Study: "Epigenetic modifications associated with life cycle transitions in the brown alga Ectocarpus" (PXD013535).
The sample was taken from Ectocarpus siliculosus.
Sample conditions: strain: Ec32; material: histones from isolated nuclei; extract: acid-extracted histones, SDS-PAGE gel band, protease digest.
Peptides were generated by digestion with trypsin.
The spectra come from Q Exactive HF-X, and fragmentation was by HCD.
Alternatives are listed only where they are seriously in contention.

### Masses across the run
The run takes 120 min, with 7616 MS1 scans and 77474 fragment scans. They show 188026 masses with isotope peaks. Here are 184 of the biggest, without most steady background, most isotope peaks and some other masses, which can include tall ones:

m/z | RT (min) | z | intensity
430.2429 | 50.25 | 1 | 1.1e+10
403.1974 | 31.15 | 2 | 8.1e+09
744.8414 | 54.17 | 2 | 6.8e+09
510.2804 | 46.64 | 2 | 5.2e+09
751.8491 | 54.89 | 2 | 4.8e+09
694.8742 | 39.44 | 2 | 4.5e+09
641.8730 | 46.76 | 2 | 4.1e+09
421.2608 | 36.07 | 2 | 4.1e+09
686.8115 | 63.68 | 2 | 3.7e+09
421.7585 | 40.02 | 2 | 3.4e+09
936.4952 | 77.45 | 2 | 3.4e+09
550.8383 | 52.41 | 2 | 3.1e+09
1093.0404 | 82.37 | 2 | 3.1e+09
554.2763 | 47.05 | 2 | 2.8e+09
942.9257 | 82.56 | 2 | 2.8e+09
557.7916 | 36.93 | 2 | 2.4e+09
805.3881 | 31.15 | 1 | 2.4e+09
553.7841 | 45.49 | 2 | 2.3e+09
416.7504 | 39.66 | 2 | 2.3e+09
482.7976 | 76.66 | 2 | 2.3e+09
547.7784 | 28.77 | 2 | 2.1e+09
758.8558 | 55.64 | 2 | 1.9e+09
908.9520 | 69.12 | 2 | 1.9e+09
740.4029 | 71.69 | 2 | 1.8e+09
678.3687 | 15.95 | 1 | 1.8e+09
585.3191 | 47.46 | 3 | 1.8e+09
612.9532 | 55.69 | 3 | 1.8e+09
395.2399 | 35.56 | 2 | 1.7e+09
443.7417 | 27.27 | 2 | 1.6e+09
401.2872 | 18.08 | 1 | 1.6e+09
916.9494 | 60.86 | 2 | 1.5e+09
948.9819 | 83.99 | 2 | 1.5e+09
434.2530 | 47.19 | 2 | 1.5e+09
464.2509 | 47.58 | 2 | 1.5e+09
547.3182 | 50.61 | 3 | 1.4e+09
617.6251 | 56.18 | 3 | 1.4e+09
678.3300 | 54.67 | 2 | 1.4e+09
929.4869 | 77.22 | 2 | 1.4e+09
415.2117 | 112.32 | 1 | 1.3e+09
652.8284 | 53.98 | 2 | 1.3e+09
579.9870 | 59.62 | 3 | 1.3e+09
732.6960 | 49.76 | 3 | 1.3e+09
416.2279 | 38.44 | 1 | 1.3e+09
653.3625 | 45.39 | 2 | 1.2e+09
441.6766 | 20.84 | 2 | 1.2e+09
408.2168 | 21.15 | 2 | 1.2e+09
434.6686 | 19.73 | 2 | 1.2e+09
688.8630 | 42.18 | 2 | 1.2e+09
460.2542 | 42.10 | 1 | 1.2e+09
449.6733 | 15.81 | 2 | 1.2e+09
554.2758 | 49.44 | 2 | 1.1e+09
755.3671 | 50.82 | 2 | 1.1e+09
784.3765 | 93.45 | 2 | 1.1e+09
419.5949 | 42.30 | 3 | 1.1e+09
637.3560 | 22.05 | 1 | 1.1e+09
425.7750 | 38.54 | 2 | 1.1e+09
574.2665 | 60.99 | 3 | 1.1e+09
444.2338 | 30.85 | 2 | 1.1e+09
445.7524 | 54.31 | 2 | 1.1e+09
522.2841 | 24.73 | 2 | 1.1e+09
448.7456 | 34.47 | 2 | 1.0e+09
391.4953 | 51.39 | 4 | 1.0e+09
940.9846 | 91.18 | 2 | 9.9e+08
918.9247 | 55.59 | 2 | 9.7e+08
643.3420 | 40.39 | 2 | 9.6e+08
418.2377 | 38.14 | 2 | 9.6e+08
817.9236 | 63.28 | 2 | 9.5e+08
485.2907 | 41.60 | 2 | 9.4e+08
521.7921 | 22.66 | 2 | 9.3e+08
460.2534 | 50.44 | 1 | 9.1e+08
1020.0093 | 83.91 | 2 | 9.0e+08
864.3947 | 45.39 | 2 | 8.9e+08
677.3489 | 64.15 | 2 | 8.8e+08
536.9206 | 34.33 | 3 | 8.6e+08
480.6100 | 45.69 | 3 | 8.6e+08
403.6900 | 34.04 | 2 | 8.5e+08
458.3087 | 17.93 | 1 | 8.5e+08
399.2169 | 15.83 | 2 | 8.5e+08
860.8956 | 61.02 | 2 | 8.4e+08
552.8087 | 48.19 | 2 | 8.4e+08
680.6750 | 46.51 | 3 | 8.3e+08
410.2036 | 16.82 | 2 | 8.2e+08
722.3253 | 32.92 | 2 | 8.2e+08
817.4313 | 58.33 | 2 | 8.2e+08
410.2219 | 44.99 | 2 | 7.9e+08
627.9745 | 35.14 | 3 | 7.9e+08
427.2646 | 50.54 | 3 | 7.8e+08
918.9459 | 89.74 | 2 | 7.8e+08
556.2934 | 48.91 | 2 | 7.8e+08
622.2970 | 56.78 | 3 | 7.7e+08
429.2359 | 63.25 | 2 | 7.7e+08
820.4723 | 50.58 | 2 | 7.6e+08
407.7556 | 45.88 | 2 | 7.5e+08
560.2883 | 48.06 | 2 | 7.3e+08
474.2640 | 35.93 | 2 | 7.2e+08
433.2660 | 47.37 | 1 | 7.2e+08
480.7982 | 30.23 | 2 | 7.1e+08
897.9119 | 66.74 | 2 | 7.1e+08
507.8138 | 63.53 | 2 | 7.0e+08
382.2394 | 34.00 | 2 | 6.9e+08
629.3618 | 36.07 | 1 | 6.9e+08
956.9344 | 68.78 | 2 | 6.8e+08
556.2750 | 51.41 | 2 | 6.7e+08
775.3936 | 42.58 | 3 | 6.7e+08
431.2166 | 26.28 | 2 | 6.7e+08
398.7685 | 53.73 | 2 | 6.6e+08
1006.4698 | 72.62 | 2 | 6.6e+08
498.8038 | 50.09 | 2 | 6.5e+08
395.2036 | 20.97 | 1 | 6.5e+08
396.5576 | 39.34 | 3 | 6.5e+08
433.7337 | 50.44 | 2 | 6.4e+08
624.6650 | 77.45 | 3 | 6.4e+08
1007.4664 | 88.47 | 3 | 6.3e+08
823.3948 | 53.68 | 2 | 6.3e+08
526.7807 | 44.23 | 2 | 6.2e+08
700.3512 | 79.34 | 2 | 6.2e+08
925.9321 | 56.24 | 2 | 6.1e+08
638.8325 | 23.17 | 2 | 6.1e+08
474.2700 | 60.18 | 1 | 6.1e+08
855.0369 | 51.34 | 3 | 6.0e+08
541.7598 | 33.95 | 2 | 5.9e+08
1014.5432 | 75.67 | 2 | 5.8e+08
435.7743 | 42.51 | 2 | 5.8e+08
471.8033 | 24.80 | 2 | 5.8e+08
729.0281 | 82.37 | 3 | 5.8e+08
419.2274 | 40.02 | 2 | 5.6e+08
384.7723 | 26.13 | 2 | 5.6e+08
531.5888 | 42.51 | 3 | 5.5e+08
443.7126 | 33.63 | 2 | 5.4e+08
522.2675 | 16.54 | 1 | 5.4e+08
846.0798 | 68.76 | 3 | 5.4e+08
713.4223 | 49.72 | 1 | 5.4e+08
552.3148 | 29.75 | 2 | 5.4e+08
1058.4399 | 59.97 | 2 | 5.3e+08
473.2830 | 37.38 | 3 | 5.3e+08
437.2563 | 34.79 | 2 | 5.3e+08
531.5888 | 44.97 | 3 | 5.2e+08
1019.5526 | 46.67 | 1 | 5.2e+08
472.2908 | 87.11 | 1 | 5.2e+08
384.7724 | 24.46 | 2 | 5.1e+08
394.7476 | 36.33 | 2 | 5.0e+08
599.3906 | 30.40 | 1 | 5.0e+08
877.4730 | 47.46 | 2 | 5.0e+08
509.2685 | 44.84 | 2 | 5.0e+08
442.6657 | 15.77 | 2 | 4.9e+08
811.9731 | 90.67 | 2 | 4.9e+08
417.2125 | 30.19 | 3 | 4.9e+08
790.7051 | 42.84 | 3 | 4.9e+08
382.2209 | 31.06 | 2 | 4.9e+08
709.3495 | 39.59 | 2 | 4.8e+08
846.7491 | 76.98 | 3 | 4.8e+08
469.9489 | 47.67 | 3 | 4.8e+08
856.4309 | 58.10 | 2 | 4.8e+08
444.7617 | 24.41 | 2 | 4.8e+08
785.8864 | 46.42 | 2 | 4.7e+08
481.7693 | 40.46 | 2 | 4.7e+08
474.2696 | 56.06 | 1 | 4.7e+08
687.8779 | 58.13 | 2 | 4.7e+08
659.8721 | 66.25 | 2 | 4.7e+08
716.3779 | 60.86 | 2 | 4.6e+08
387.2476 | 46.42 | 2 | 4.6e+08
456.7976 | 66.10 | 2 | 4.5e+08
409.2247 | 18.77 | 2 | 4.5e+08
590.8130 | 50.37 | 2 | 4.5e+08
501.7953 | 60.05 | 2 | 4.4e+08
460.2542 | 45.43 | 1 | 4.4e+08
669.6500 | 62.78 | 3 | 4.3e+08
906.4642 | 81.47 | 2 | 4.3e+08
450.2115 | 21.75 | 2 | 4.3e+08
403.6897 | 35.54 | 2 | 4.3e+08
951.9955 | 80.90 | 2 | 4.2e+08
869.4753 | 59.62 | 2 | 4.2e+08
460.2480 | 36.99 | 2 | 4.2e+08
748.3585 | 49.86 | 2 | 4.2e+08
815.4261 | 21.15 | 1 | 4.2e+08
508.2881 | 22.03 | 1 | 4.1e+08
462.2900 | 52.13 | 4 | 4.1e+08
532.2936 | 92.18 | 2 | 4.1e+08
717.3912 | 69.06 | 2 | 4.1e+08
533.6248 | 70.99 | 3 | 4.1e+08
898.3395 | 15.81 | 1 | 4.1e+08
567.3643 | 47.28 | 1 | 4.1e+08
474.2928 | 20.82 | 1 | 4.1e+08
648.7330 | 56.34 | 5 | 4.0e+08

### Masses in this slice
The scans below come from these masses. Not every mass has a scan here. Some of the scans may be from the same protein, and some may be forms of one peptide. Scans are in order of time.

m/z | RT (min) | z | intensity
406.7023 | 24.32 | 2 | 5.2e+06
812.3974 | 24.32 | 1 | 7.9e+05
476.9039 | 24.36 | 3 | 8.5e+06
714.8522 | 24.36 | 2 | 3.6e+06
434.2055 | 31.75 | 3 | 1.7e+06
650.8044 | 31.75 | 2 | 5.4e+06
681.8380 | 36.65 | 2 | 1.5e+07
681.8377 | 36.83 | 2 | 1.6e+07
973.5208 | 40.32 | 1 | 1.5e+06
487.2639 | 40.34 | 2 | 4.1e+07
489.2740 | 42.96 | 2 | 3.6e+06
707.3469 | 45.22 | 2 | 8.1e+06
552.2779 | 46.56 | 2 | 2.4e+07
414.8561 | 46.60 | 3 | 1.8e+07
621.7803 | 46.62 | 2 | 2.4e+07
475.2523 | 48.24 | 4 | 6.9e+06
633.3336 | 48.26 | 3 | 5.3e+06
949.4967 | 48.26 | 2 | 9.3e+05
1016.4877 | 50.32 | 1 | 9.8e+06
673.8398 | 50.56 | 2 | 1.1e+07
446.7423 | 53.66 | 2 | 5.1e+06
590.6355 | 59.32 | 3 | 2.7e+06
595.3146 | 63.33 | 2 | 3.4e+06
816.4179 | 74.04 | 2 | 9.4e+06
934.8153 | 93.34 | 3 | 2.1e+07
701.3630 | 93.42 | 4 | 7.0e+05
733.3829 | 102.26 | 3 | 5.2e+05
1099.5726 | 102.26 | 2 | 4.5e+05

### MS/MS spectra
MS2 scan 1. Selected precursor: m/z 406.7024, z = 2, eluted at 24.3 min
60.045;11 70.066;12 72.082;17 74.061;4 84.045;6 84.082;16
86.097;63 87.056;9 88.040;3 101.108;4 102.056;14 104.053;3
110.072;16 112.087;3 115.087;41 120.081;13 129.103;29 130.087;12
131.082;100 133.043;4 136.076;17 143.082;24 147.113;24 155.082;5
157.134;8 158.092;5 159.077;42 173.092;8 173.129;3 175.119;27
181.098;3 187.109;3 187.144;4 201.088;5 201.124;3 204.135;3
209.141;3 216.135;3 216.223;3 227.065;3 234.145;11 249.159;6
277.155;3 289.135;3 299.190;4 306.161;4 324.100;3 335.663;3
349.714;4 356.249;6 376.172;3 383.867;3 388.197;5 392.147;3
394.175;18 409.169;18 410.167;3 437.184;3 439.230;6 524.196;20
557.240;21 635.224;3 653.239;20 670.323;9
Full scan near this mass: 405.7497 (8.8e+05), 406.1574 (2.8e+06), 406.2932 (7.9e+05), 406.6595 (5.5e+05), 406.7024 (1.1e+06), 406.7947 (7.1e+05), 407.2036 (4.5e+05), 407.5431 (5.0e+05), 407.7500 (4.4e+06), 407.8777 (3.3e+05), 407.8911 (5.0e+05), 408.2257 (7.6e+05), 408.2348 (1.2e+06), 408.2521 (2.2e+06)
Top hit: AALYC(cam)SK
Chance of being right: 0.99
Peak identities:
S immonium 60.05
K-NH3 immonium 84.08
L/I immonium 86.10
K immonium 101.11
a2 115.09
y1-H2O 129.10
y1-NH3 130.09
C(cam) immonium 133.04
Y immonium 136.08
b2 143.08
y1 147.11
y2-H2O 216.14
y2 234.15
y5 2+ 335.66
y3 394.18
int(LYC(cam)) 437.18
y4 557.24
y5 670.32

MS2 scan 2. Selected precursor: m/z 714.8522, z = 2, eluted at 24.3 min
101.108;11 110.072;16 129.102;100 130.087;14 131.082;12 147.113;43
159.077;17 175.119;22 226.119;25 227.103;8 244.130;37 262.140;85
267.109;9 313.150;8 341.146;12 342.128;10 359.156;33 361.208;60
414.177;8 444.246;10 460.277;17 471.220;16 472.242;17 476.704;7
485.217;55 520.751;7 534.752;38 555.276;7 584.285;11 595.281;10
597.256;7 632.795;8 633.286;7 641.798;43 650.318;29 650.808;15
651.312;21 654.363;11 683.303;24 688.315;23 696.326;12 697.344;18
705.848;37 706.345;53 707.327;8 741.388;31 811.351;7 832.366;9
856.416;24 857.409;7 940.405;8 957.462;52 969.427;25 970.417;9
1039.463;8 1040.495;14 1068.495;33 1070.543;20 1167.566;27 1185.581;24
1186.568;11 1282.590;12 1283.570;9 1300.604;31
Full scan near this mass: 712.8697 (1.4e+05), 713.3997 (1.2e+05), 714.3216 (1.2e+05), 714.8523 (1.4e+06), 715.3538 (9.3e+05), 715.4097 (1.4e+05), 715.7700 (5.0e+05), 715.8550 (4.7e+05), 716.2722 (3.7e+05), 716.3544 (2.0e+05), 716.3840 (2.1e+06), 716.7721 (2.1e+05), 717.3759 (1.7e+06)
Top hit: KDDLTDSGHVVDK
Chance of being right: 0.99
Peak identities:
a1 101.11
H immonium 110.07
y1-H2O 129.10
y1-NH3 130.09
y1 147.11
b2-H2O 226.12
b2-NH3 227.10
b2 244.13
y2 262.14
b3-H2O 341.15
b3-NH3 342.13
b3 359.16
y3 361.21
a4 444.25
y4 460.28
b4 472.24
b9-NH3 2+ 476.70
b9 2+ 485.22
b10 2+ 534.75
b5-H2O 555.28
b11 2+ 584.29
b12-H2O 2+ 632.80
b12-NH3 2+ 633.29
b12 2+ 641.80
y12 2+ 650.81
y12 2+ M+1 651.31
y6 654.36
b6 688.32
prec-H2O 2+ 705.85
prec-NH3 2+ 706.35
y7 741.39
b8 832.37
y8 856.42
y9 957.46
b9 969.43
a10 1040.50
b10 1068.50
y10 1070.54
b11 1167.57
y11 1185.58
b12 1282.59
y12-NH3 1283.57
y12 1300.60

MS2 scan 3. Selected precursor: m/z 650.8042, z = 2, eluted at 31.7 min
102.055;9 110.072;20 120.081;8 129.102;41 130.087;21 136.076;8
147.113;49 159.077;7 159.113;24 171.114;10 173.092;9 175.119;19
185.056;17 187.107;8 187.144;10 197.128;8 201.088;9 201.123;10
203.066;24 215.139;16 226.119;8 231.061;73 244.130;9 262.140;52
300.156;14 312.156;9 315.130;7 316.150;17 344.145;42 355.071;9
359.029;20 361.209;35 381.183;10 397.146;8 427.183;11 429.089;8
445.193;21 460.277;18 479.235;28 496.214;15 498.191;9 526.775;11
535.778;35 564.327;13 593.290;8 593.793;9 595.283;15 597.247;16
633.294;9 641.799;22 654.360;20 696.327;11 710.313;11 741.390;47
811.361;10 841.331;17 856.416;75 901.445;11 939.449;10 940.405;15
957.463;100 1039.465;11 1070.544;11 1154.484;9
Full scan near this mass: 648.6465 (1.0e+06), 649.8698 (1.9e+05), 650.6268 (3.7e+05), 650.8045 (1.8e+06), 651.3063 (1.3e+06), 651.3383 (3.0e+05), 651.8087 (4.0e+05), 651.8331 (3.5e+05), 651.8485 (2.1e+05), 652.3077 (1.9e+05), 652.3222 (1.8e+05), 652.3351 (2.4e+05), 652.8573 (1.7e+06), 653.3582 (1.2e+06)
Compared with scan 2, this peptide measures about 128.10 Da lighter. The peaks in common include scan 2's y2, y3, y4, y6, y7, y8, y9 and y10. Shifted by that mass: that scan's b3 to 231.06 (b2 here), b4 to 344.15 (b3 here), b9 to 841.33 (b8 here), b10 to 940.41 (b9 here), b11 to 1039.47 (b10 here).
Top hit: DDLTDSGHVVDK
Chance of being right: 0.99
Peak identities:
H immonium 110.07
y1-H2O 129.10
y1-NH3 130.09
y1 147.11
int(LT-CO) 187.14
int(LT-H2O) 197.13
a2 203.07
int(LT) 215.14
b2 231.06
y2-H2O 244.13
y2 262.14
a3 316.15
b3 344.15
y3 361.21
int(DSGH) 397.15
b4-H2O 427.18
b4 445.19
y4 460.28
y9 2+ 479.24
y10-H2O 2+ 526.78
y10 2+ 535.78
y11 2+ 593.29
y11 2+ M+1 593.79
prec-H2O 2+ 641.80
y6 654.36
y7 741.39
b8 841.33
y8 856.42
y9-H2O 939.45
b9 940.41
y9 957.46
b10 1039.47
y10 1070.54

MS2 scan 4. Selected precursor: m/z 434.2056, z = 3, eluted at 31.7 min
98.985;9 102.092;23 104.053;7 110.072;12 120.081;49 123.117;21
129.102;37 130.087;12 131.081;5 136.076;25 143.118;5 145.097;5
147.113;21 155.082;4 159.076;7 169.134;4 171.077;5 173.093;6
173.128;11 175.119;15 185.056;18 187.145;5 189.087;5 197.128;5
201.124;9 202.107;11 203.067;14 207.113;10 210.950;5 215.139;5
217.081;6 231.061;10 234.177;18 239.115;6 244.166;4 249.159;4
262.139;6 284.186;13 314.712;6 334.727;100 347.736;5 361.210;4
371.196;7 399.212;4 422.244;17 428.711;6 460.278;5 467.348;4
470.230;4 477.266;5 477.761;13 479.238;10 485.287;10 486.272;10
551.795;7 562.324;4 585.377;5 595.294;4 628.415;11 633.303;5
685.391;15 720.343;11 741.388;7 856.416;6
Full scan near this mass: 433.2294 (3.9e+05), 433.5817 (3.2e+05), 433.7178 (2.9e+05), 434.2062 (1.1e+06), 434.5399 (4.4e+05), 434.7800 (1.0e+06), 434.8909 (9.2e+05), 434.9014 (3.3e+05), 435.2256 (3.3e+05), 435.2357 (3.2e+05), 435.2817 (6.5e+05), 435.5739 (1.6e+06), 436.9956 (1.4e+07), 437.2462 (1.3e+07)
Same neutral mass as scan 3, at another charge and at about the same time. Recurring here: scan 3's b2, y1, y2, y3, y4, y7, y8 and y9 2+.
Top hit: DDLTDSGHVVDK
Chance of being right: 0.99
Peak identities:
H immonium 110.07
y1-H2O 129.10
y1-NH3 130.09
y1 147.11
a2 203.07
b2 231.06
y2 262.14
y3 361.21
y7 2+ 371.20
y8 2+ 428.71
y4 460.28
y9-H2O 2+ 470.23
y9 2+ 479.24
y7 741.39
y8 856.42

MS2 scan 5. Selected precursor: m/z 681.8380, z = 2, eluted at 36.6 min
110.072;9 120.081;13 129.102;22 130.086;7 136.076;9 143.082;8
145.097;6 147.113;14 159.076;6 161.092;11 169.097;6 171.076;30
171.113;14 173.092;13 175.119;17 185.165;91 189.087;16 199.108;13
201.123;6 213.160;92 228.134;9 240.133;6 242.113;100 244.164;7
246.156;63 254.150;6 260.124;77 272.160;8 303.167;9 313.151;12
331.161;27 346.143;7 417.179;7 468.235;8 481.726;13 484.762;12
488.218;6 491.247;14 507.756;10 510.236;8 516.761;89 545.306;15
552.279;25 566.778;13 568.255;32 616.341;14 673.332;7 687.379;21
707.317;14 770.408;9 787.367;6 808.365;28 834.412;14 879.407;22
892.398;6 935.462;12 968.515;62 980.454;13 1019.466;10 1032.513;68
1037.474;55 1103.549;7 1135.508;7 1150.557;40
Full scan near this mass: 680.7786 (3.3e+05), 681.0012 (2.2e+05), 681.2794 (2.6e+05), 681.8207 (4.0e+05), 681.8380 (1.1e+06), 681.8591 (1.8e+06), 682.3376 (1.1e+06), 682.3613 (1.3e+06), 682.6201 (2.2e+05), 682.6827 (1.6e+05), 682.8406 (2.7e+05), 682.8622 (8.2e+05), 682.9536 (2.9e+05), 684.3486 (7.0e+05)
Top hit: STAAPTM(ox)AAALDAR
Chance of being right: 0.99
Peak identities:
int(AA) 143.08
int(TA-CO) 145.10
a2 161.09
int(AP) 169.10
b2-H2O 171.08
int(PT-CO) 171.11
int(TA) 173.09
y1 175.12
b2 189.09
int(PT) 199.11
int(AAP) 240.13
b3-H2O 242.11
y2 246.16
b3 260.12
a4 303.17
b4-H2O 313.15
b4 331.16
int(PTM(ox)) 346.14
int(APTM(ox)) 417.18
y9 2+ 468.24
y10-CH4SO 2+ 484.76
int(PTM(ox)AA) 488.22
y10-H2O 2+ 507.76
y10 2+ 516.76
y5 545.31
y11 2+ 552.28
y6 616.34
y7 687.38
y8 834.41
y9 935.46
y10-CH4SO 968.52
y10 1032.51
y11 1103.55

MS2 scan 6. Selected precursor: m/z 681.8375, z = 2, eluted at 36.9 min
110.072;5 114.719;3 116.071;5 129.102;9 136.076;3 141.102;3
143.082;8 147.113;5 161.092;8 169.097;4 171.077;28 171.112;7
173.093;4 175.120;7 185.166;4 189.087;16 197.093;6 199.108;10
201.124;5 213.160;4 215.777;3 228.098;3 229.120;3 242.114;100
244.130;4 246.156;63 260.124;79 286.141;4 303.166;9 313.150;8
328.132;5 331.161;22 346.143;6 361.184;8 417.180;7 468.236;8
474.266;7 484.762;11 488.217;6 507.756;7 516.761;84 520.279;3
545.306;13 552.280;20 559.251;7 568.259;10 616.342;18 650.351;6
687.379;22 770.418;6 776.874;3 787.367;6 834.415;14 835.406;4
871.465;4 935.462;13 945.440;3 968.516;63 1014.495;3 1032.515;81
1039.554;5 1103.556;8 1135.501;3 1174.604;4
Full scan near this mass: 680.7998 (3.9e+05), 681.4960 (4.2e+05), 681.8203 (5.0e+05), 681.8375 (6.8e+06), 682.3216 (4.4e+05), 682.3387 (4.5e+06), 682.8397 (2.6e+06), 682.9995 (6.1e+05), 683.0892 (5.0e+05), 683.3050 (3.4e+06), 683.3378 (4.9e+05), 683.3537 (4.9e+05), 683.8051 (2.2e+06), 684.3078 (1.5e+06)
Same precursor as scan 5 and at about the same time. Shared peaks include scan 5's y7, y8, y9, y9 2+, y10, y10 2+, y11 and y11 2+.
Top hit: STAAPTM(ox)AAALDAR
Chance of being right: 0.99
Peak identities:
int(AP-CO) 141.10
int(AA) 143.08
a2 161.09
int(AP) 169.10
b2-H2O 171.08
int(PT-CO) 171.11
int(TA) 173.09
y1 175.12
b2 189.09
int(PT) 199.11
int(LD-CO) 201.12
int(LD) 229.12
b3-H2O 242.11
int(TAA) 244.13
y2 246.16
b3 260.12
a4 303.17
b4-H2O 313.15
int(PTM(ox)-H2O) 328.13
b4 331.16
int(PTM(ox)) 346.14
y3 361.18
int(APTM(ox)) 417.18
y9 2+ 468.24
y4 474.27
y10-CH4SO 2+ 484.76
int(PTM(ox)AA) 488.22
y10-H2O 2+ 507.76
y10 2+ 516.76
y11-CH4SO 2+ 520.28
y5 545.31
y11 2+ 552.28
int(PTM(ox)AAA) 559.25
y6 616.34
y7 687.38
y8-CH4SO 770.42
y8 834.42
y9-CH4SO 871.47
y9 935.46
y10-CH4SO 968.52
y10-H2O 1014.50
y10 1032.52
y11-CH4SO 1039.55
y11 1103.56

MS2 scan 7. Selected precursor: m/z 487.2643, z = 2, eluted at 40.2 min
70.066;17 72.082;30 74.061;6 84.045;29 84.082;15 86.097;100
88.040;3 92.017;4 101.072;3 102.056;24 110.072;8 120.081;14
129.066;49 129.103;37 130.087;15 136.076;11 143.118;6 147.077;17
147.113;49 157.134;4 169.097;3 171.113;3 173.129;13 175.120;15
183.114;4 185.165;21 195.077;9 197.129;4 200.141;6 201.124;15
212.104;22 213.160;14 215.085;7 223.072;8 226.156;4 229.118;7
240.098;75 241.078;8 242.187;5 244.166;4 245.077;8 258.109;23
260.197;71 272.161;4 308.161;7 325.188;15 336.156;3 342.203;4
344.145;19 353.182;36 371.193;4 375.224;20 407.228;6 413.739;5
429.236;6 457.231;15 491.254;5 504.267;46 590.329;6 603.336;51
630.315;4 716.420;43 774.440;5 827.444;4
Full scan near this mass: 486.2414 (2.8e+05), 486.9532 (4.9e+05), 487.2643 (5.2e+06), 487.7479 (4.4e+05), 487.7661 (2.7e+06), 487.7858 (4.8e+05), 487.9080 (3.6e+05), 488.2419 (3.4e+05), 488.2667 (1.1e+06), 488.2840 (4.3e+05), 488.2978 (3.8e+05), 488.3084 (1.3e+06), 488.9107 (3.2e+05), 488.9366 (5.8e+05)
Top hit: EQLVEDIK
Chance of being right: 0.99
Peak identities:
V immonium 72.08
E-H2O immonium 84.05
K-NH3 immonium 84.08
L/I immonium 86.10
D immonium 88.04
Q immonium 101.07
a1 102.06
y1-H2O 129.10
y1-NH3 130.09
y1 147.11
int(LV-CO) 185.17
int(VE-CO) 201.12
int(LV) 213.16
int(VE) 229.12
b2-H2O 240.10
y2-H2O 242.19
int(ED) 245.08
b2 258.11
y2 260.20
int(LVE) 342.20
int(VED) 344.15
b3-H2O 353.18
b3 371.19
y3 375.22
y7-H2O 2+ 413.74
int(LVED) 457.23
y4 504.27
y5 603.34
y6 716.42

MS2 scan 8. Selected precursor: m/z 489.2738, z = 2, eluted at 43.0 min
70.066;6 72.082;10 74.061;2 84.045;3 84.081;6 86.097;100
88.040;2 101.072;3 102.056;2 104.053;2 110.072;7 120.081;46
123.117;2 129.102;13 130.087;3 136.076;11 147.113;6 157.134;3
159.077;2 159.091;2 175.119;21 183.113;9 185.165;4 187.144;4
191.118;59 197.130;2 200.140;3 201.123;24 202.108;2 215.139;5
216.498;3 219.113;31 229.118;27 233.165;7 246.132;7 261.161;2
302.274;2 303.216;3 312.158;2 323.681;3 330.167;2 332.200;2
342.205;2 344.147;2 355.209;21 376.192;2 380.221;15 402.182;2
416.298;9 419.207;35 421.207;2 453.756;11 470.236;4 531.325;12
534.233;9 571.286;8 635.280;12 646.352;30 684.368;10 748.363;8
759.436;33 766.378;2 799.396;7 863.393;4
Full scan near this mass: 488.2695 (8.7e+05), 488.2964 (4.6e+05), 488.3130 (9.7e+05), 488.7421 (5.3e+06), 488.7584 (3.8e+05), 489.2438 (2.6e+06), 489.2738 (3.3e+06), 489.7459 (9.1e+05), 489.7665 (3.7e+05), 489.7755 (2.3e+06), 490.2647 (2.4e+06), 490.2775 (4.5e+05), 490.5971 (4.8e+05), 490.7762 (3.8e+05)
Top hit: AFLDDIKR
Chance of being right: 0.99
Peak identities:
K-NH3 immonium 84.08
L/I immonium 86.10
D immonium 88.04
F immonium 120.08
y1 175.12
a2 191.12
int(LD-CO) 201.12
b2 219.11
int(LD) 229.12
int(FL-CO) 233.17
int(FL) 261.16
y2 303.22
y5 2+ 323.68
b3 332.20
int(LDD) 344.15
y6 2+ 380.22
y3 416.30
y7 2+ 453.76
y4 531.33
y5 646.35
y6 759.44

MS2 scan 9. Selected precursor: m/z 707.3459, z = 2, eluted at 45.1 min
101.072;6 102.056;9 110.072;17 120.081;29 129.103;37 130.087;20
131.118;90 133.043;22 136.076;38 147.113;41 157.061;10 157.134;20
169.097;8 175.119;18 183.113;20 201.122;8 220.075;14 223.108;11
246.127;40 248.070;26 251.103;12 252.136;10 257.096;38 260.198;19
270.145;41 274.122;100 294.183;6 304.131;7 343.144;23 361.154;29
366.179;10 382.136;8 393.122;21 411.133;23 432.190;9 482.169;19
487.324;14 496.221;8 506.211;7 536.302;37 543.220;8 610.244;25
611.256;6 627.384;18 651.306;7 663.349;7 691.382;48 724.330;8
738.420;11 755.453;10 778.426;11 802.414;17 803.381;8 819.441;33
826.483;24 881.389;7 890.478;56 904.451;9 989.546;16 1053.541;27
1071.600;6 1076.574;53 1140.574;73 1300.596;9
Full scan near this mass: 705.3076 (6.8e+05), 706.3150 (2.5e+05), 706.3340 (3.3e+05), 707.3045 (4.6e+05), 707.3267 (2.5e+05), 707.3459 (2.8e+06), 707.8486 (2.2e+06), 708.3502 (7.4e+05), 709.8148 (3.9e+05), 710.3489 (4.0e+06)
Top hit: IC(cam)SYAQGM(ox)NLIK
Chance of being right: 0.99
Peak identities:
Q immonium 101.07
y1-H2O 129.10
y1-NH3 130.09
C(cam) immonium 133.04
Y immonium 136.08
y1 147.11
int(C(cam)S-CO) 220.08
int(SY-CO) 223.11
a2 246.13
int(C(cam)S) 248.07
int(SY) 251.10
y2 260.20
b2 274.12
b3-H2O 343.14
b3 361.15
int(C(cam)SY-H2O) 393.12
int(C(cam)SY) 411.13
int(GM(ox)NL) 432.19
int(C(cam)SYA) 482.17
y4 487.32
b4-H2O 506.21
y6-CH4SO 627.38
y6 691.38
y7-NH3 802.41
y7 819.44
y8-CH4SO 826.48
y8 890.48
y9-CH4SO 989.55
y9 1053.54
y10-CH4SO 1076.57
y10 1140.57
y11 1300.60

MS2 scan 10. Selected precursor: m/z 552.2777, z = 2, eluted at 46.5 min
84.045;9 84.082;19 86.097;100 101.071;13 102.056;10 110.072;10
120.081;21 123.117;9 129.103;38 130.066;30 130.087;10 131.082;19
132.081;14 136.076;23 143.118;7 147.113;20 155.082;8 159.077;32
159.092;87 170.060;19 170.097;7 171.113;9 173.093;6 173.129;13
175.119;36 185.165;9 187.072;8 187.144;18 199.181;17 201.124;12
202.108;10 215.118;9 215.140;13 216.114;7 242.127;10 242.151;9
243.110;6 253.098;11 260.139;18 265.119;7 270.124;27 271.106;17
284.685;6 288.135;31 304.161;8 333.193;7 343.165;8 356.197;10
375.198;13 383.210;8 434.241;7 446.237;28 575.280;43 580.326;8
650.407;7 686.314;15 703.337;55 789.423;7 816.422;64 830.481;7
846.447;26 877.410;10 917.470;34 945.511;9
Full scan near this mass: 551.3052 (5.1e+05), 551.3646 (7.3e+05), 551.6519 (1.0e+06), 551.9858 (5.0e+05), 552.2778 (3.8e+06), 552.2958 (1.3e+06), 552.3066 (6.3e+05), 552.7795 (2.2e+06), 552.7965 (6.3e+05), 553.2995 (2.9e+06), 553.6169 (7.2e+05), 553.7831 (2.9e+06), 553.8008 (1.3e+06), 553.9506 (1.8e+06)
Top hit: WTIQEAAER
Chance of being right: 0.99
Peak identities:
E-H2O immonium 84.05
L/I immonium 86.10
Q immonium 101.07
E immonium 102.06
W immonium 159.09
y1 175.12
int(TI-CO) 187.14
int(TI) 215.14
int(IQ) 242.15
a2 260.14
b2-H2O 270.12
b2 288.14
y2 304.16
y6-H2O 2+ 343.17
y3 375.20
b3-H2O 383.21
y4 446.24
y5 575.28
y6-NH3 686.31
y6 703.34
y7 816.42
y8 917.47

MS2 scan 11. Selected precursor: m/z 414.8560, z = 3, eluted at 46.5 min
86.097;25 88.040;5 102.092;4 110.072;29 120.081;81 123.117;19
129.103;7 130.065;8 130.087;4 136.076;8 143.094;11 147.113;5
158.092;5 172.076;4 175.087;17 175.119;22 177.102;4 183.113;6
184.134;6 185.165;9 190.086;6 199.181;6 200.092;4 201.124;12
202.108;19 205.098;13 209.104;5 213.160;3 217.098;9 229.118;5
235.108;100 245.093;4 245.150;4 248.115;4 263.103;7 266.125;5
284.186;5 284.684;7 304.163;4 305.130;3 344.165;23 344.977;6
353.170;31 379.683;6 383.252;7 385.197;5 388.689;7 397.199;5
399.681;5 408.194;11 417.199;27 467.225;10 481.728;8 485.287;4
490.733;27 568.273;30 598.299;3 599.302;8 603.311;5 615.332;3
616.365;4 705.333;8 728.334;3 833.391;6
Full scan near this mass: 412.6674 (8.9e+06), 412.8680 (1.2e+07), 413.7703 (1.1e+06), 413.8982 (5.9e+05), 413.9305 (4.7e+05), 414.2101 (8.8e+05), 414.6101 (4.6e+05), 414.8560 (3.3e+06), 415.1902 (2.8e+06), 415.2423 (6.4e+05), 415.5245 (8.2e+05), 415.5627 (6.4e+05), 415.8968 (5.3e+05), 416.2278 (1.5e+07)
Top hit: DFFGAHTYER
Chance of being right: 0.99
Peak identities:
a1 88.04
H immonium 110.07
F immonium 120.08
Y immonium 136.08
y1-NH3 158.09
y1 175.12
int(FG-CO) 177.10
int(FG) 205.10
int(AH) 209.10
a2 235.11
b2-H2O 245.09
b2 263.10
int(GAH) 266.13
y2 304.16
y5-H2O 2+ 344.17
y5 2+ 353.17
y6-H2O 2+ 379.68
y6 2+ 388.69
y7-H2O 2+ 408.19
y7 2+ 417.20
y3 467.23
y8-H2O 2+ 481.73
y8 2+ 490.73
y4 568.27
y5 705.33
y7 833.39

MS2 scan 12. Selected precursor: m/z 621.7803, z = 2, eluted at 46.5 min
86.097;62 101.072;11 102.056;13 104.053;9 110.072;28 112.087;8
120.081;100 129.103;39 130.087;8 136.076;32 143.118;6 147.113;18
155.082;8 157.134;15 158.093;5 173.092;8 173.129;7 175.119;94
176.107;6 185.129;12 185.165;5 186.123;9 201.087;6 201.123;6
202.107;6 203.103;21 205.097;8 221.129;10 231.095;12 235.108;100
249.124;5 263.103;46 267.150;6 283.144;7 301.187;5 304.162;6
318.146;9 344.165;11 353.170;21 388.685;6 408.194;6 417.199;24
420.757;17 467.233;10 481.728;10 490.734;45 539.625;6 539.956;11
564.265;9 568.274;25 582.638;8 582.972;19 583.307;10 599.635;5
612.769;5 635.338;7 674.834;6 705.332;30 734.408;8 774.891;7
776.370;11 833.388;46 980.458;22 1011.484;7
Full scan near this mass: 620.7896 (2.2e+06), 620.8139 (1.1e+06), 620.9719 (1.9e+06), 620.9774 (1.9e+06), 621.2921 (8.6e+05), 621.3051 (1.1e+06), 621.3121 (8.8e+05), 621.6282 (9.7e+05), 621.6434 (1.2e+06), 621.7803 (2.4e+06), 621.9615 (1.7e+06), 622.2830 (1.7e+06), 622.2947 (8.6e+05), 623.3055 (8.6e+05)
Same neutral mass as scan 11, at another charge and at about the same time. The peaks in common include that scan's y2, y4, y5, y5 2+, y6 2+, y7, y7 2+ and y8 2+.
Top hit: DFFGAHTYER
Chance of being right: 0.99
Peak identities:
E immonium 102.06
H immonium 110.07
R-NH3 immonium 112.09
F immonium 120.08
Y immonium 136.08
y1-NH3 158.09
y1 175.12
int(FG) 205.10
a2 235.11
b2 263.10
y2 304.16
y5-H2O 2+ 344.17
y5 2+ 353.17
y6 2+ 388.69
y7-H2O 2+ 408.19
y7 2+ 417.20
y8-H2O 2+ 481.73
y8 2+ 490.73
y9 2+ 564.27
y4 568.27
prec-H2O 2+ 612.77
y5 705.33
y6 776.37
y7 833.39
y8 980.46

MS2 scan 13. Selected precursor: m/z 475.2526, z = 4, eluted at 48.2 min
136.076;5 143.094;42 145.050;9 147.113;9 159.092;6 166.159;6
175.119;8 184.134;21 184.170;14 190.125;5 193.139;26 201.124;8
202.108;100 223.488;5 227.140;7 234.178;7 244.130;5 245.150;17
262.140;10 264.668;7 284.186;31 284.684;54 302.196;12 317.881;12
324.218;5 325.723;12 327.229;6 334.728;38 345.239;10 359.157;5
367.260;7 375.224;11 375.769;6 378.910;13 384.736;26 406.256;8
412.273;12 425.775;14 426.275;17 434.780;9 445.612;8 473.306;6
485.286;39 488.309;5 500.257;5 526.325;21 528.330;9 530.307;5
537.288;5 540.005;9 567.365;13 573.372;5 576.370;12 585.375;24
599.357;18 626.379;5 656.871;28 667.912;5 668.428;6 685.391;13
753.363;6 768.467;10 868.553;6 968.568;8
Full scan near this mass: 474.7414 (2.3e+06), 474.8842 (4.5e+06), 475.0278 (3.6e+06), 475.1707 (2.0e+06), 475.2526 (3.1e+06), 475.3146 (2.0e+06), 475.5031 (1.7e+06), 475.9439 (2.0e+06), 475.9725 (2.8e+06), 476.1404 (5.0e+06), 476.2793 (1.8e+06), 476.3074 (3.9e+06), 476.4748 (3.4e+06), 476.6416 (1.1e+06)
Relative to scan 2, this peptide measures about 469.29 Da heavier. The peaks in common include that scan's b2, b3, y1 and y2.
Top hit: KDDLTDSGHVVDKILDK
Chance of being right: 0.90
Peak identities:
y1 147.11
b2 244.13
y2 262.14
b3 359.16
y3 375.22
y4 488.31

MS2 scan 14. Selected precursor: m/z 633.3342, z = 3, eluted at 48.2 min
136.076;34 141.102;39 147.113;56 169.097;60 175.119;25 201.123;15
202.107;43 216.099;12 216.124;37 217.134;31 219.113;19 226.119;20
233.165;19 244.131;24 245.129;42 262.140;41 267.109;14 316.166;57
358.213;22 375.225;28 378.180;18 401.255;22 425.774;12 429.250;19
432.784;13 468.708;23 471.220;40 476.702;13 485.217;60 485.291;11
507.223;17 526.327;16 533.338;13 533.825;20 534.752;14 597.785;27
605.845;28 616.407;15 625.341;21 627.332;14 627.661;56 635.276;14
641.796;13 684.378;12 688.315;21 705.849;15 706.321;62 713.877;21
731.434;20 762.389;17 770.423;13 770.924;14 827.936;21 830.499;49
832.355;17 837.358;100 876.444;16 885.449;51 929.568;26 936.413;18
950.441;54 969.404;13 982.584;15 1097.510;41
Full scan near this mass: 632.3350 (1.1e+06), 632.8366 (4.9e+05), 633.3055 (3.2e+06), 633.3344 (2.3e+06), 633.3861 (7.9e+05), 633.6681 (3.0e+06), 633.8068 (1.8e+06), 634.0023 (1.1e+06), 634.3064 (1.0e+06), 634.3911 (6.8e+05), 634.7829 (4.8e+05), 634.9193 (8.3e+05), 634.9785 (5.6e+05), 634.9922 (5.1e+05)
The same neutral mass as scan 13, at another charge and at about the same time. Shared peaks include that scan's b2, y1, y2 and y3.
Top hit: KDDLTDSGHVVDKILDK
Chance of being right: 0.99
Peak identities:
y1 147.11
b2-H2O 226.12
b2 244.13
y2 262.14
y3 375.23
b9-NH3 2+ 476.70
b9 2+ 485.22
b10 2+ 534.75
y11 2+ 605.85
y5 616.41
prec-H2O 3+ 627.33
prec-NH3 3+ 627.66
b12 2+ 641.80
b6 688.32
b13 2+ 705.85
y13 2+ 713.88
y6 731.43
b14 2+ 762.39
y14 2+ 770.42
y14 2+ M+1 770.92
y15 2+ 827.94
y7 830.50
b16 2+ 876.44
y16 2+ 885.45
y8 929.57
Probably mixed in: APFIMAQEC(cam)AK, charge 2, m/z 633.31; its peaks: b2 169.10, b3 316.17, y3 378.18, b4 429.25, y4 507.22, y6 706.32, y7 837.36, y8 950.44, y9 1097.51

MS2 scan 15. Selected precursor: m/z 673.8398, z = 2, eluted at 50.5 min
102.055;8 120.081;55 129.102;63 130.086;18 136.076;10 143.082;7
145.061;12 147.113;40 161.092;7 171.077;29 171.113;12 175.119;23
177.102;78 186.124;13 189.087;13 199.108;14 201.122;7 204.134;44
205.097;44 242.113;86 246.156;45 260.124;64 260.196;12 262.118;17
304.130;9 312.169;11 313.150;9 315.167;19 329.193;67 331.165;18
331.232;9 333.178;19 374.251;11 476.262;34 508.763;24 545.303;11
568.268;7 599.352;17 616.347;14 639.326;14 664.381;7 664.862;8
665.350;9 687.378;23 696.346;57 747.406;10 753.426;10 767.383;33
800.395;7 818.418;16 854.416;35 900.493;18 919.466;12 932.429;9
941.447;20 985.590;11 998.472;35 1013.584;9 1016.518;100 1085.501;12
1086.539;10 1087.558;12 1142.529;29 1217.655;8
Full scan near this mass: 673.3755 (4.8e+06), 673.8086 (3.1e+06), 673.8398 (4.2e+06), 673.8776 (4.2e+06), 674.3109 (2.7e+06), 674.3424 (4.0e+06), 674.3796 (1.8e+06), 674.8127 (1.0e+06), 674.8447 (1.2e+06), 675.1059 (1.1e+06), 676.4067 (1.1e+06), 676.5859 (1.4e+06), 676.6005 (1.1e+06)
Relative to scan 6, the neutral mass is about 16.00 Da lighter. The peaks in common include that scan's b2, b3, b4, y1, y2, y5, y6 and y7. Shifted by that mass, divided by the ion's charge: that scan's y8 to 818.42, y9 to 919.47, y10 to 1016.52, y10 2+ to 508.76, y11 to 1087.56.
Top hit: STAAPTMAAALDAR
Chance of being right: 0.99
Peak identities:
a2 161.09
b2-H2O 171.08
y1 175.12
b2 189.09
b3-H2O 242.11
y2 246.16
b3 260.12
int(TMA) 304.13
b4-H2O 313.15
b4 331.17
y10 2+ 508.76
y5 545.30
y6 616.35
y7 687.38
y8 818.42
y9 919.47
y10 1016.52
y11 1087.56
Probably mixed in: GFGSGSSAGYFPGR, charge 2, m/z 673.81; its peaks: b2 205.10, b3 262.12, y3 329.19, y4 476.26, y5 639.33, y6 696.35, y7 767.38, y8 854.42, y9 941.45, y10 998.47, y11 1085.50, y12 1142.53

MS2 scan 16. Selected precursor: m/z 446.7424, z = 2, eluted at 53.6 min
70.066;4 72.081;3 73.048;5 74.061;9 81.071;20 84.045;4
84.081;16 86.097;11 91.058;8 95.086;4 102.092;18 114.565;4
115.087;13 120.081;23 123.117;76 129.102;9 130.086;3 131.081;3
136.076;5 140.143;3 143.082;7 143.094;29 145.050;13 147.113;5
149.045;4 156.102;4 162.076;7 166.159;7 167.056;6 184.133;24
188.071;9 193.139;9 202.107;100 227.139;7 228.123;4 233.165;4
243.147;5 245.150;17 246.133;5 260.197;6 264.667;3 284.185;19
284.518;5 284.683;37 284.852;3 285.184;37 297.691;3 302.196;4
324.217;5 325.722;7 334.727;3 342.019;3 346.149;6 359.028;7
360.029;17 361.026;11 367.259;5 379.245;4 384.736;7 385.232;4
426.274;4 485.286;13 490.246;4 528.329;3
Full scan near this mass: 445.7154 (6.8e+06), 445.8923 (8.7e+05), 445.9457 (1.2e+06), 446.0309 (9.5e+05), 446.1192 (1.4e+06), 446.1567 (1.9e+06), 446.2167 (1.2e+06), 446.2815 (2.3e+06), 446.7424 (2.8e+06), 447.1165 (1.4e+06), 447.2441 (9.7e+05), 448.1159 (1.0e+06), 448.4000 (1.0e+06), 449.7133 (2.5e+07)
Top hit: AAFLDDIK
Chance of being right: 0.90
Peak identities:
K-NH3 immonium 84.08
L/I immonium 86.10
a2 115.09
F immonium 120.08
y1-H2O 129.10
y1-NH3 130.09
b2 143.08
y1 147.11
y2 260.20
y4 490.25

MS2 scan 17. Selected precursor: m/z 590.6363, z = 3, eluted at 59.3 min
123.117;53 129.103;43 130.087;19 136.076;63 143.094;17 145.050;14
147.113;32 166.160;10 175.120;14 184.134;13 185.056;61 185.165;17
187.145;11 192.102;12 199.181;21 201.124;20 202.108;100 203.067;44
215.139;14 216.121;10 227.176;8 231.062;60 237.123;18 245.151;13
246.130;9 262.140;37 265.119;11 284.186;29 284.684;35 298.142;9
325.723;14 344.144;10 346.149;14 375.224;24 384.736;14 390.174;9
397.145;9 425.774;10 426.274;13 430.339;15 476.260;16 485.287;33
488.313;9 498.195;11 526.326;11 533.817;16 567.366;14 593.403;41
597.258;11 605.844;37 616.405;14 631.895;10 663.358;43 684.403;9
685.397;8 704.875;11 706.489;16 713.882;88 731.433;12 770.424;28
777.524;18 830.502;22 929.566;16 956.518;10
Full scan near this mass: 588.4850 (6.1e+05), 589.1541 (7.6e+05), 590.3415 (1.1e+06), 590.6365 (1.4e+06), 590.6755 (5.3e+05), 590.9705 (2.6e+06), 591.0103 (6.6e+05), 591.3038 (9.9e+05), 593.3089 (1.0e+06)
Relative to scan 14, this peptide measures about 128.09 Da lighter. Shared peaks include scan 14's y3, y5, y6, y7, y8, y11 2+, y13 2+ and y14 2+.
Top hit: DDLTDSGHVVDKILDK
Chance of being right: 0.99
Peak identities:
y1-H2O 129.10
y1-NH3 130.09
y1 147.11
a2 203.07
b2 231.06
y2 262.14
b3 344.14
y3 375.22
int(DSGH) 397.15
y13 3+ 476.26
y4 488.31
y9 2+ 533.82
y11 2+ 605.84
y5 616.41
y12 2+ 663.36
y13-H2O 2+ 704.88
y13 2+ 713.88
y6 731.43
y14 2+ 770.42
y7 830.50
y8 929.57

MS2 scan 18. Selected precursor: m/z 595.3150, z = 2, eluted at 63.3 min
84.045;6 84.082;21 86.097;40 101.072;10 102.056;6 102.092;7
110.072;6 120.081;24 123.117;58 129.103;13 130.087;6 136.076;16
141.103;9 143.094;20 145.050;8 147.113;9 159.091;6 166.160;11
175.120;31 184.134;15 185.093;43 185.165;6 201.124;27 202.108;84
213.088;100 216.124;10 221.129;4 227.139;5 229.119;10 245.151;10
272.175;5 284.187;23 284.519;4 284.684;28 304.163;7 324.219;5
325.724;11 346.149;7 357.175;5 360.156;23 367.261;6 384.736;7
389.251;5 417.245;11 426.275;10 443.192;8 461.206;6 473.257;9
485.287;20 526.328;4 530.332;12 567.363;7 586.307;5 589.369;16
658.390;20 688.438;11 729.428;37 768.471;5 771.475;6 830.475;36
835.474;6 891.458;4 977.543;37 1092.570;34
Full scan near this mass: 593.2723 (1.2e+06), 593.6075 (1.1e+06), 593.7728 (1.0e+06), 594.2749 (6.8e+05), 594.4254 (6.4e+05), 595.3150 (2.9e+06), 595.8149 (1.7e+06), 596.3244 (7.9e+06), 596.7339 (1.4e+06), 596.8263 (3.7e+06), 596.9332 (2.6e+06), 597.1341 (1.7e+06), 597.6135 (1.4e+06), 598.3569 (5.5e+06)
Top hit: PDFTAQILER
Chance of being right: 0.99
Peak identities:
E-H2O immonium 84.05
L/I immonium 86.10
Q immonium 101.07
E immonium 102.06
F immonium 120.08
y1 175.12
a2 185.09
b2 213.09
y2 304.16
b3 360.16
y3 417.25
int(AQIL) 426.28
b4-H2O 443.19
b4 461.21
y4 530.33
prec-H2O 2+ 586.31
y5 658.39
y6 729.43
y7 830.48
y8 977.54
y9 1092.57

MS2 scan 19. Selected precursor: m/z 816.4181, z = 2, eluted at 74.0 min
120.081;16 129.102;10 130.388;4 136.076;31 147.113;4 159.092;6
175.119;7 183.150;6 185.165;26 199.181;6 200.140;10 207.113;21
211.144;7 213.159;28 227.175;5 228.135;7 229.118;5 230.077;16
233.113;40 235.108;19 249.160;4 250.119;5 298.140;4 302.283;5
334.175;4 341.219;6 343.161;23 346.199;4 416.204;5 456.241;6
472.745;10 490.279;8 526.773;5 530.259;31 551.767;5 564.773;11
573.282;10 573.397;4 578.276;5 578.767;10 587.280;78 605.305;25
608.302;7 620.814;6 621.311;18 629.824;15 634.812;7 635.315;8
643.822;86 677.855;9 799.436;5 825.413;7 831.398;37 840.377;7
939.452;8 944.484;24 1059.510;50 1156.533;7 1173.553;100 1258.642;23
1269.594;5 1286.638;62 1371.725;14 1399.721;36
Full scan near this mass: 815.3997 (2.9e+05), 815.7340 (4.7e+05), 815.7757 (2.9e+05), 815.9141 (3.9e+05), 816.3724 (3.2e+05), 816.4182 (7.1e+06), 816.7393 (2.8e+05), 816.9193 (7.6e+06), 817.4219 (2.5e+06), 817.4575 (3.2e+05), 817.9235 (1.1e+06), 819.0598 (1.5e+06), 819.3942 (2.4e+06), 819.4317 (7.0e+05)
Top hit: AYVRDPELDNLLVD
Chance of being right: 0.99
Peak identities:
Y immonium 136.08
int(LV-CO) 185.17
int(LL-CO) 199.18
int(NL-CO) 200.14
a2 207.11
int(LV) 213.16
int(LL) 227.18
int(NL) 228.14
int(LD) 229.12
int(DN) 230.08
y2 233.11
b2 235.11
b3 334.18
int(NLL) 341.22
int(LDN) 343.16
y3 346.20
b7 2+ 416.20
b8 2+ 472.75
b4 490.28
b9 2+ 530.26
b10-H2O 2+ 578.28
b10-NH3 2+ 578.77
b10 2+ 587.28
b5 605.31
b11-H2O 2+ 634.81
b11-NH3 2+ 635.32
b11 2+ 643.82
b7 831.40
b8 944.48
b9 1059.51
b10-NH3 1156.53
b10 1173.55
a11 1258.64
b11 1286.64
a12 1371.73
b12 1399.72

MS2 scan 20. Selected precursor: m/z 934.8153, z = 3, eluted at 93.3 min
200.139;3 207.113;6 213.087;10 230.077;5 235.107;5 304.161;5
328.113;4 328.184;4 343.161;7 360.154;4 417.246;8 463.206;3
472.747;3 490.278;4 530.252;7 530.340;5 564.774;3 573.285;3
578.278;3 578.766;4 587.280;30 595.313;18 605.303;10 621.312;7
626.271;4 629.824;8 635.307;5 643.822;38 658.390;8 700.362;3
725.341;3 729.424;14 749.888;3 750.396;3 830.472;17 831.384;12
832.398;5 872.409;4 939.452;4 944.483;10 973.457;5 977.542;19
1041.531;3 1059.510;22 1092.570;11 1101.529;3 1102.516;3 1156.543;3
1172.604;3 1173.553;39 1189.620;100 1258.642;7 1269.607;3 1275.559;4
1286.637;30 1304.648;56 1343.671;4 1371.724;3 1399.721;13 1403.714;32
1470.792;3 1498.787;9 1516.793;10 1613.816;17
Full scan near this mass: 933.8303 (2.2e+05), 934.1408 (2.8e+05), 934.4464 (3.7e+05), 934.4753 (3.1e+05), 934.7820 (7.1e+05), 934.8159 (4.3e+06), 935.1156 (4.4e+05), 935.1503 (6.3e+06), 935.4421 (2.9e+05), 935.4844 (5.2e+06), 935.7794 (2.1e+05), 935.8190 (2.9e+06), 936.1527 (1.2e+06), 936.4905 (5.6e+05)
Against scan 19, this peptide measures about 1170.60 Da heavier. The peaks in common include that scan's b8, b8 2+, b9, b10, b10 2+, b11, b11 2+ and b12. Moved by the same mass: that scan's y2 to 1403.71 (y12 here), y3 to 1516.79 (y13 here).
Top hit: AYVRDPELDNLLVDPDFTAQILER
Chance of being right: 0.99
Peak identities:
a2 207.11
int(DP) 213.09
int(DN) 230.08
b2 235.11
y2 304.16
int(DPD) 328.11
int(LVD) 328.18
int(LDN) 343.16
int(PDF) 360.15
y3 417.25
b8 2+ 472.75
b4 490.28
b10-H2O 2+ 578.28
b10-NH3 2+ 578.77
b10 2+ 587.28
y10 2+ 595.31
b5 605.30
b11-NH3 2+ 635.31
b11 2+ 643.82
y5 658.39
b12 2+ 700.36
y6 729.42
y13-NH3 2+ 750.40
y7 830.47
b8 944.48
y8 977.54
b9 1059.51
y9 1092.57
y10-NH3 1172.60
b10 1173.55
y10 1189.62
a11 1258.64
b11-NH3 1269.61
b11 1286.64
y11 1304.65
a12 1371.72
b12 1399.72
y12 1403.71
a13 1470.79
b13 1498.79
y13 1516.79
b14 1613.82

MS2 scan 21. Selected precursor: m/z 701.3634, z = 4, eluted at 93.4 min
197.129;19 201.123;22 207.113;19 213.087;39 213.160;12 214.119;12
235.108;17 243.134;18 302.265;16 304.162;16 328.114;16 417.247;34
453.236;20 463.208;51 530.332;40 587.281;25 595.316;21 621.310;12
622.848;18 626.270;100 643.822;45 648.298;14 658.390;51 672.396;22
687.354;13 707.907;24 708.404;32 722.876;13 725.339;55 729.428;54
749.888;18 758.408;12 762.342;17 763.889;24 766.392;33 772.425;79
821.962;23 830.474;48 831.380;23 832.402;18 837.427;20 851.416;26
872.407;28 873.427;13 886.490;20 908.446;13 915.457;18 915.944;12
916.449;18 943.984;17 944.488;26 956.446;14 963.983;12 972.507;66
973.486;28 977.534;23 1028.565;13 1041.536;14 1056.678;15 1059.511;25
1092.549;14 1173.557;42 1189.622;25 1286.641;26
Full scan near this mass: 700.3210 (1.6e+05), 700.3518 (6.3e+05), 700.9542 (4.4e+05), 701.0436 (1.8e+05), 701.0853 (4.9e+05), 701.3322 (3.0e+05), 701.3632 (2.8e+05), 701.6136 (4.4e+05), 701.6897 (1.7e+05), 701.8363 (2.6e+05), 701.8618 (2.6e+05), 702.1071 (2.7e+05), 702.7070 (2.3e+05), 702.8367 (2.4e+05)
The same neutral mass as scan 20, in a different charge state and at about the same time. Shared peaks include scan 20's b11 2+, y2, y3, y5, y6, y7, y10 and y10 2+.
Top hit: AYVRDPELDNLLVDPDFTAQILER
Chance of being right: 0.99
Peak identities:
a2 207.11
b2 235.11
y2 304.16
int(DPD) 328.11
y3 417.25
y4 530.33
b10 2+ 587.28
y10 2+ 595.32
b11 2+ 643.82
y5 658.39
y6 729.43
y7 830.47
b8 944.49
b9 1059.51
b10 1173.56
y10 1189.62
b11 1286.64

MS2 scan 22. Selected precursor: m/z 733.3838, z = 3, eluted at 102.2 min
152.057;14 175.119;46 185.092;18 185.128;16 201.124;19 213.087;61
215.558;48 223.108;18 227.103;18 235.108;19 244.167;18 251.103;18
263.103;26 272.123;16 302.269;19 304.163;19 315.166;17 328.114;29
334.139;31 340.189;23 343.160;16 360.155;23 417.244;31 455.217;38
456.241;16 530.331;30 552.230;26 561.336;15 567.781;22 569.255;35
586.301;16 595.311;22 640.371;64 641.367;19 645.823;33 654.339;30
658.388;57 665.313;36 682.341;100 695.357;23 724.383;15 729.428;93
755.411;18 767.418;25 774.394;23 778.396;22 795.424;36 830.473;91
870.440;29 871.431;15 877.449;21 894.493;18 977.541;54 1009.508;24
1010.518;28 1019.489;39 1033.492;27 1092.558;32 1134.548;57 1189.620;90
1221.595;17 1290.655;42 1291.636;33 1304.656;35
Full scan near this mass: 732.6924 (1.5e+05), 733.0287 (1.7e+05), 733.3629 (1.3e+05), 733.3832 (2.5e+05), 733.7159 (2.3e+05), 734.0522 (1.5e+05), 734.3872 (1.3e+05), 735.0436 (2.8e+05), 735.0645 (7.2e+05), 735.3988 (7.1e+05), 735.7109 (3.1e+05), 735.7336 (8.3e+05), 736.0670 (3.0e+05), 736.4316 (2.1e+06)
Against scan 20, this peptide measures about 604.29 Da lighter. Recurring here: that scan's y5, y6, y7, y8, y9, y10, y10 2+ and y11. Moved by the same mass: scan 20's b8 to 340.19 (b3 here), b9 to 455.22 (b4 here), b10 to 569.26 (b5 here), b11 to 682.34 (b6 here), b12 to 795.42 (b7 here).
Top hit: PELDNLLVDPDFTAQILER
Chance of being right: 0.99
Peak identities:
y1 175.12
int(DP-CO) 185.09
int(DP) 213.09
b2 227.10
int(DF-CO) 235.11
int(DF) 263.10
y2 304.16
int(DPD) 328.11
b3 340.19
int(LDN) 343.16
int(PDF) 360.16
y3 417.24
b4 455.22
y4 530.33
b5-NH3 552.23
b5 569.26
y10-H2O 2+ 586.30
y10 2+ 595.31
y5-H2O 640.37
y5-NH3 641.37
y5 658.39
b6-NH3 665.31
b6 682.34
y6 729.43
b7-NH3 778.40
b7 795.42
y7 830.47
b8 894.49
y8 977.54
b9 1009.51
b9 M+1 1010.52
y9 1092.56
y10 1189.62
b11 1221.60
y11 1304.66

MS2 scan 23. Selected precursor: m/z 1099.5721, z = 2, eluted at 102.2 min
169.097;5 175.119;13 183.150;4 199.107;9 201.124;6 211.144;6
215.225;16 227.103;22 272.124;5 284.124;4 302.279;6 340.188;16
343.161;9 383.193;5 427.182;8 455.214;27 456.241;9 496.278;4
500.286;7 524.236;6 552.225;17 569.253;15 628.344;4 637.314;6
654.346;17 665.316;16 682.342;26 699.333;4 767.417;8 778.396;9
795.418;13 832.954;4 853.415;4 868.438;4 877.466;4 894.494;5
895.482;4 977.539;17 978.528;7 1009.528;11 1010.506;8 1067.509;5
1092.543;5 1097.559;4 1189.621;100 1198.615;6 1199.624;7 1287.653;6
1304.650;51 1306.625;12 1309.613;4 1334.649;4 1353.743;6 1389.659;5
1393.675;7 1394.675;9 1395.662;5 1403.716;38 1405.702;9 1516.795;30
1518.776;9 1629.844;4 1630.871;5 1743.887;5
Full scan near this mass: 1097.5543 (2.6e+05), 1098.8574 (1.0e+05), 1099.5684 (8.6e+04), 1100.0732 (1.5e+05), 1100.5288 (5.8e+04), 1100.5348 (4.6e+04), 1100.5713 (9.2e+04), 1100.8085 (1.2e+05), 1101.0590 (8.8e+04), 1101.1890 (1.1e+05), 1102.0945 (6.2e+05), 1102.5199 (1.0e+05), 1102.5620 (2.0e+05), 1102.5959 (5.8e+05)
Same neutral mass as scan 22, in a different charge state and at about the same time. Shared peaks include scan 22's b6, b7, b8, b9, y1, y8, y10 and y11.
Top hit: PELDNLLVDPDFTAQILER
Chance of being right: 0.99
Peak identities:
y1 175.12
a2 199.11
b2 227.10
b3 340.19
int(LDN) 343.16
int(VDPD) 427.18
b4 455.21
b5-NH3 552.23
b5 569.25
a6 654.35
b6-NH3 665.32
b6 682.34
b7-NH3 778.40
b7 795.42
b8-NH3 877.47
b8 894.49
y8 977.54
b9 1009.53
y10 1189.62
y11 1304.65
y12 1403.72
y13 1516.80

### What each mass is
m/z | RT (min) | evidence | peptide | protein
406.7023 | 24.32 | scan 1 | AALYC(cam)SK | 6-phosphogluconate dehydrogenase, decarboxylating (D7FLC9)
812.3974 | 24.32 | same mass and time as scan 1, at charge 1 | AALYC(cam)SK | 6-phosphogluconate dehydrogenase, decarboxylating (D7FLC9)
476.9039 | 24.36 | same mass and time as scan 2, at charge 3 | KDDLTDSGHVVDK | 6-phosphogluconate dehydrogenase, decarboxylating (D7FLC9)
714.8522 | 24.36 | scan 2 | KDDLTDSGHVVDK | 6-phosphogluconate dehydrogenase, decarboxylating (D7FLC9)
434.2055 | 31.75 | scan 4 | DDLTDSGHVVDK | 6-phosphogluconate dehydrogenase, decarboxylating (D7FLC9)
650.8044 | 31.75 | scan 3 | DDLTDSGHVVDK | 6-phosphogluconate dehydrogenase, decarboxylating (D7FLC9)
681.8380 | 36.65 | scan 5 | STAAPTM(ox)AAALDAR | 6-phosphogluconate dehydrogenase, decarboxylating (D7FLC9)
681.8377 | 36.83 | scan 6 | STAAPTM(ox)AAALDAR | 6-phosphogluconate dehydrogenase, decarboxylating (D7FLC9)
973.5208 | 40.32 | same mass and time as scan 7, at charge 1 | EQLVEDIK | 6-phosphogluconate dehydrogenase, decarboxylating (D7FLC9)
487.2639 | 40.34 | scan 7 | EQLVEDIK | 6-phosphogluconate dehydrogenase, decarboxylating (D7FLC9)
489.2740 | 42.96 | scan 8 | AFLDDIKR | 6-phosphogluconate dehydrogenase, decarboxylating (D7FLC9)
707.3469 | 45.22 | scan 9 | IC(cam)SYAQGM(ox)NLIK | 6-phosphogluconate dehydrogenase, decarboxylating (D7FLC9)
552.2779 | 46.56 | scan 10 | WTIQEAAER | 6-phosphogluconate dehydrogenase, decarboxylating (D7FLC9)
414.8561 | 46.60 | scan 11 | DFFGAHTYER | 6-phosphogluconate dehydrogenase, decarboxylating (D7FLC9)
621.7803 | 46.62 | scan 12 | DFFGAHTYER | 6-phosphogluconate dehydrogenase, decarboxylating (D7FLC9)
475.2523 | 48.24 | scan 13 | KDDLTDSGHVVDKILDK | 6-phosphogluconate dehydrogenase, decarboxylating (D7FLC9)
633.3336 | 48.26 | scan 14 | KDDLTDSGHVVDKILDK | 6-phosphogluconate dehydrogenase, decarboxylating (D7FLC9)
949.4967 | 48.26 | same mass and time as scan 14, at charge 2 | KDDLTDSGHVVDKILDK | 6-phosphogluconate dehydrogenase, decarboxylating (D7FLC9)
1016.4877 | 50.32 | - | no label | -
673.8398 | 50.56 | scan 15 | STAAPTMAAALDAR | 6-phosphogluconate dehydrogenase, decarboxylating (D7FLC9)
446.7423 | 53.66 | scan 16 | AAFLDDIK | 6-phosphogluconate dehydrogenase, decarboxylating (D7FLC9)
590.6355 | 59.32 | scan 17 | DDLTDSGHVVDKILDK | 6-phosphogluconate dehydrogenase, decarboxylating (D7FLC9)
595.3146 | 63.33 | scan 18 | PDFTAQILER | 6-phosphogluconate dehydrogenase, decarboxylating (D7FLC9)
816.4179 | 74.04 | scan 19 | AYVRDPELDNLLVD | 6-phosphogluconate dehydrogenase, decarboxylating (D7FLC9)
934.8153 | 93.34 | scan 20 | AYVRDPELDNLLVDPDFTAQILER | 6-phosphogluconate dehydrogenase, decarboxylating (D7FLC9)
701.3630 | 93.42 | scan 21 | AYVRDPELDNLLVDPDFTAQILER | 6-phosphogluconate dehydrogenase, decarboxylating (D7FLC9)
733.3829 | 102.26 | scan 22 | PELDNLLVDPDFTAQILER | 6-phosphogluconate dehydrogenase, decarboxylating (D7FLC9)
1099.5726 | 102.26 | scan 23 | PELDNLLVDPDFTAQILER | 6-phosphogluconate dehydrogenase, decarboxylating (D7FLC9)

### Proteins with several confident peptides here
- Scans 1, 2, 3, 4, 5, 6, 7, 8, 9, 10, 11, 12, 13, 14, 15, 16, 17, 18, 19, 20, 21, 22 and 23: 16 peptides of 6-phosphogluconate dehydrogenase, decarboxylating (Esi_0159_0020, D7FLC9). These scans cover residues 252-268, 277-299, 327-353, 380-412 and 458-467 of its 496 residues.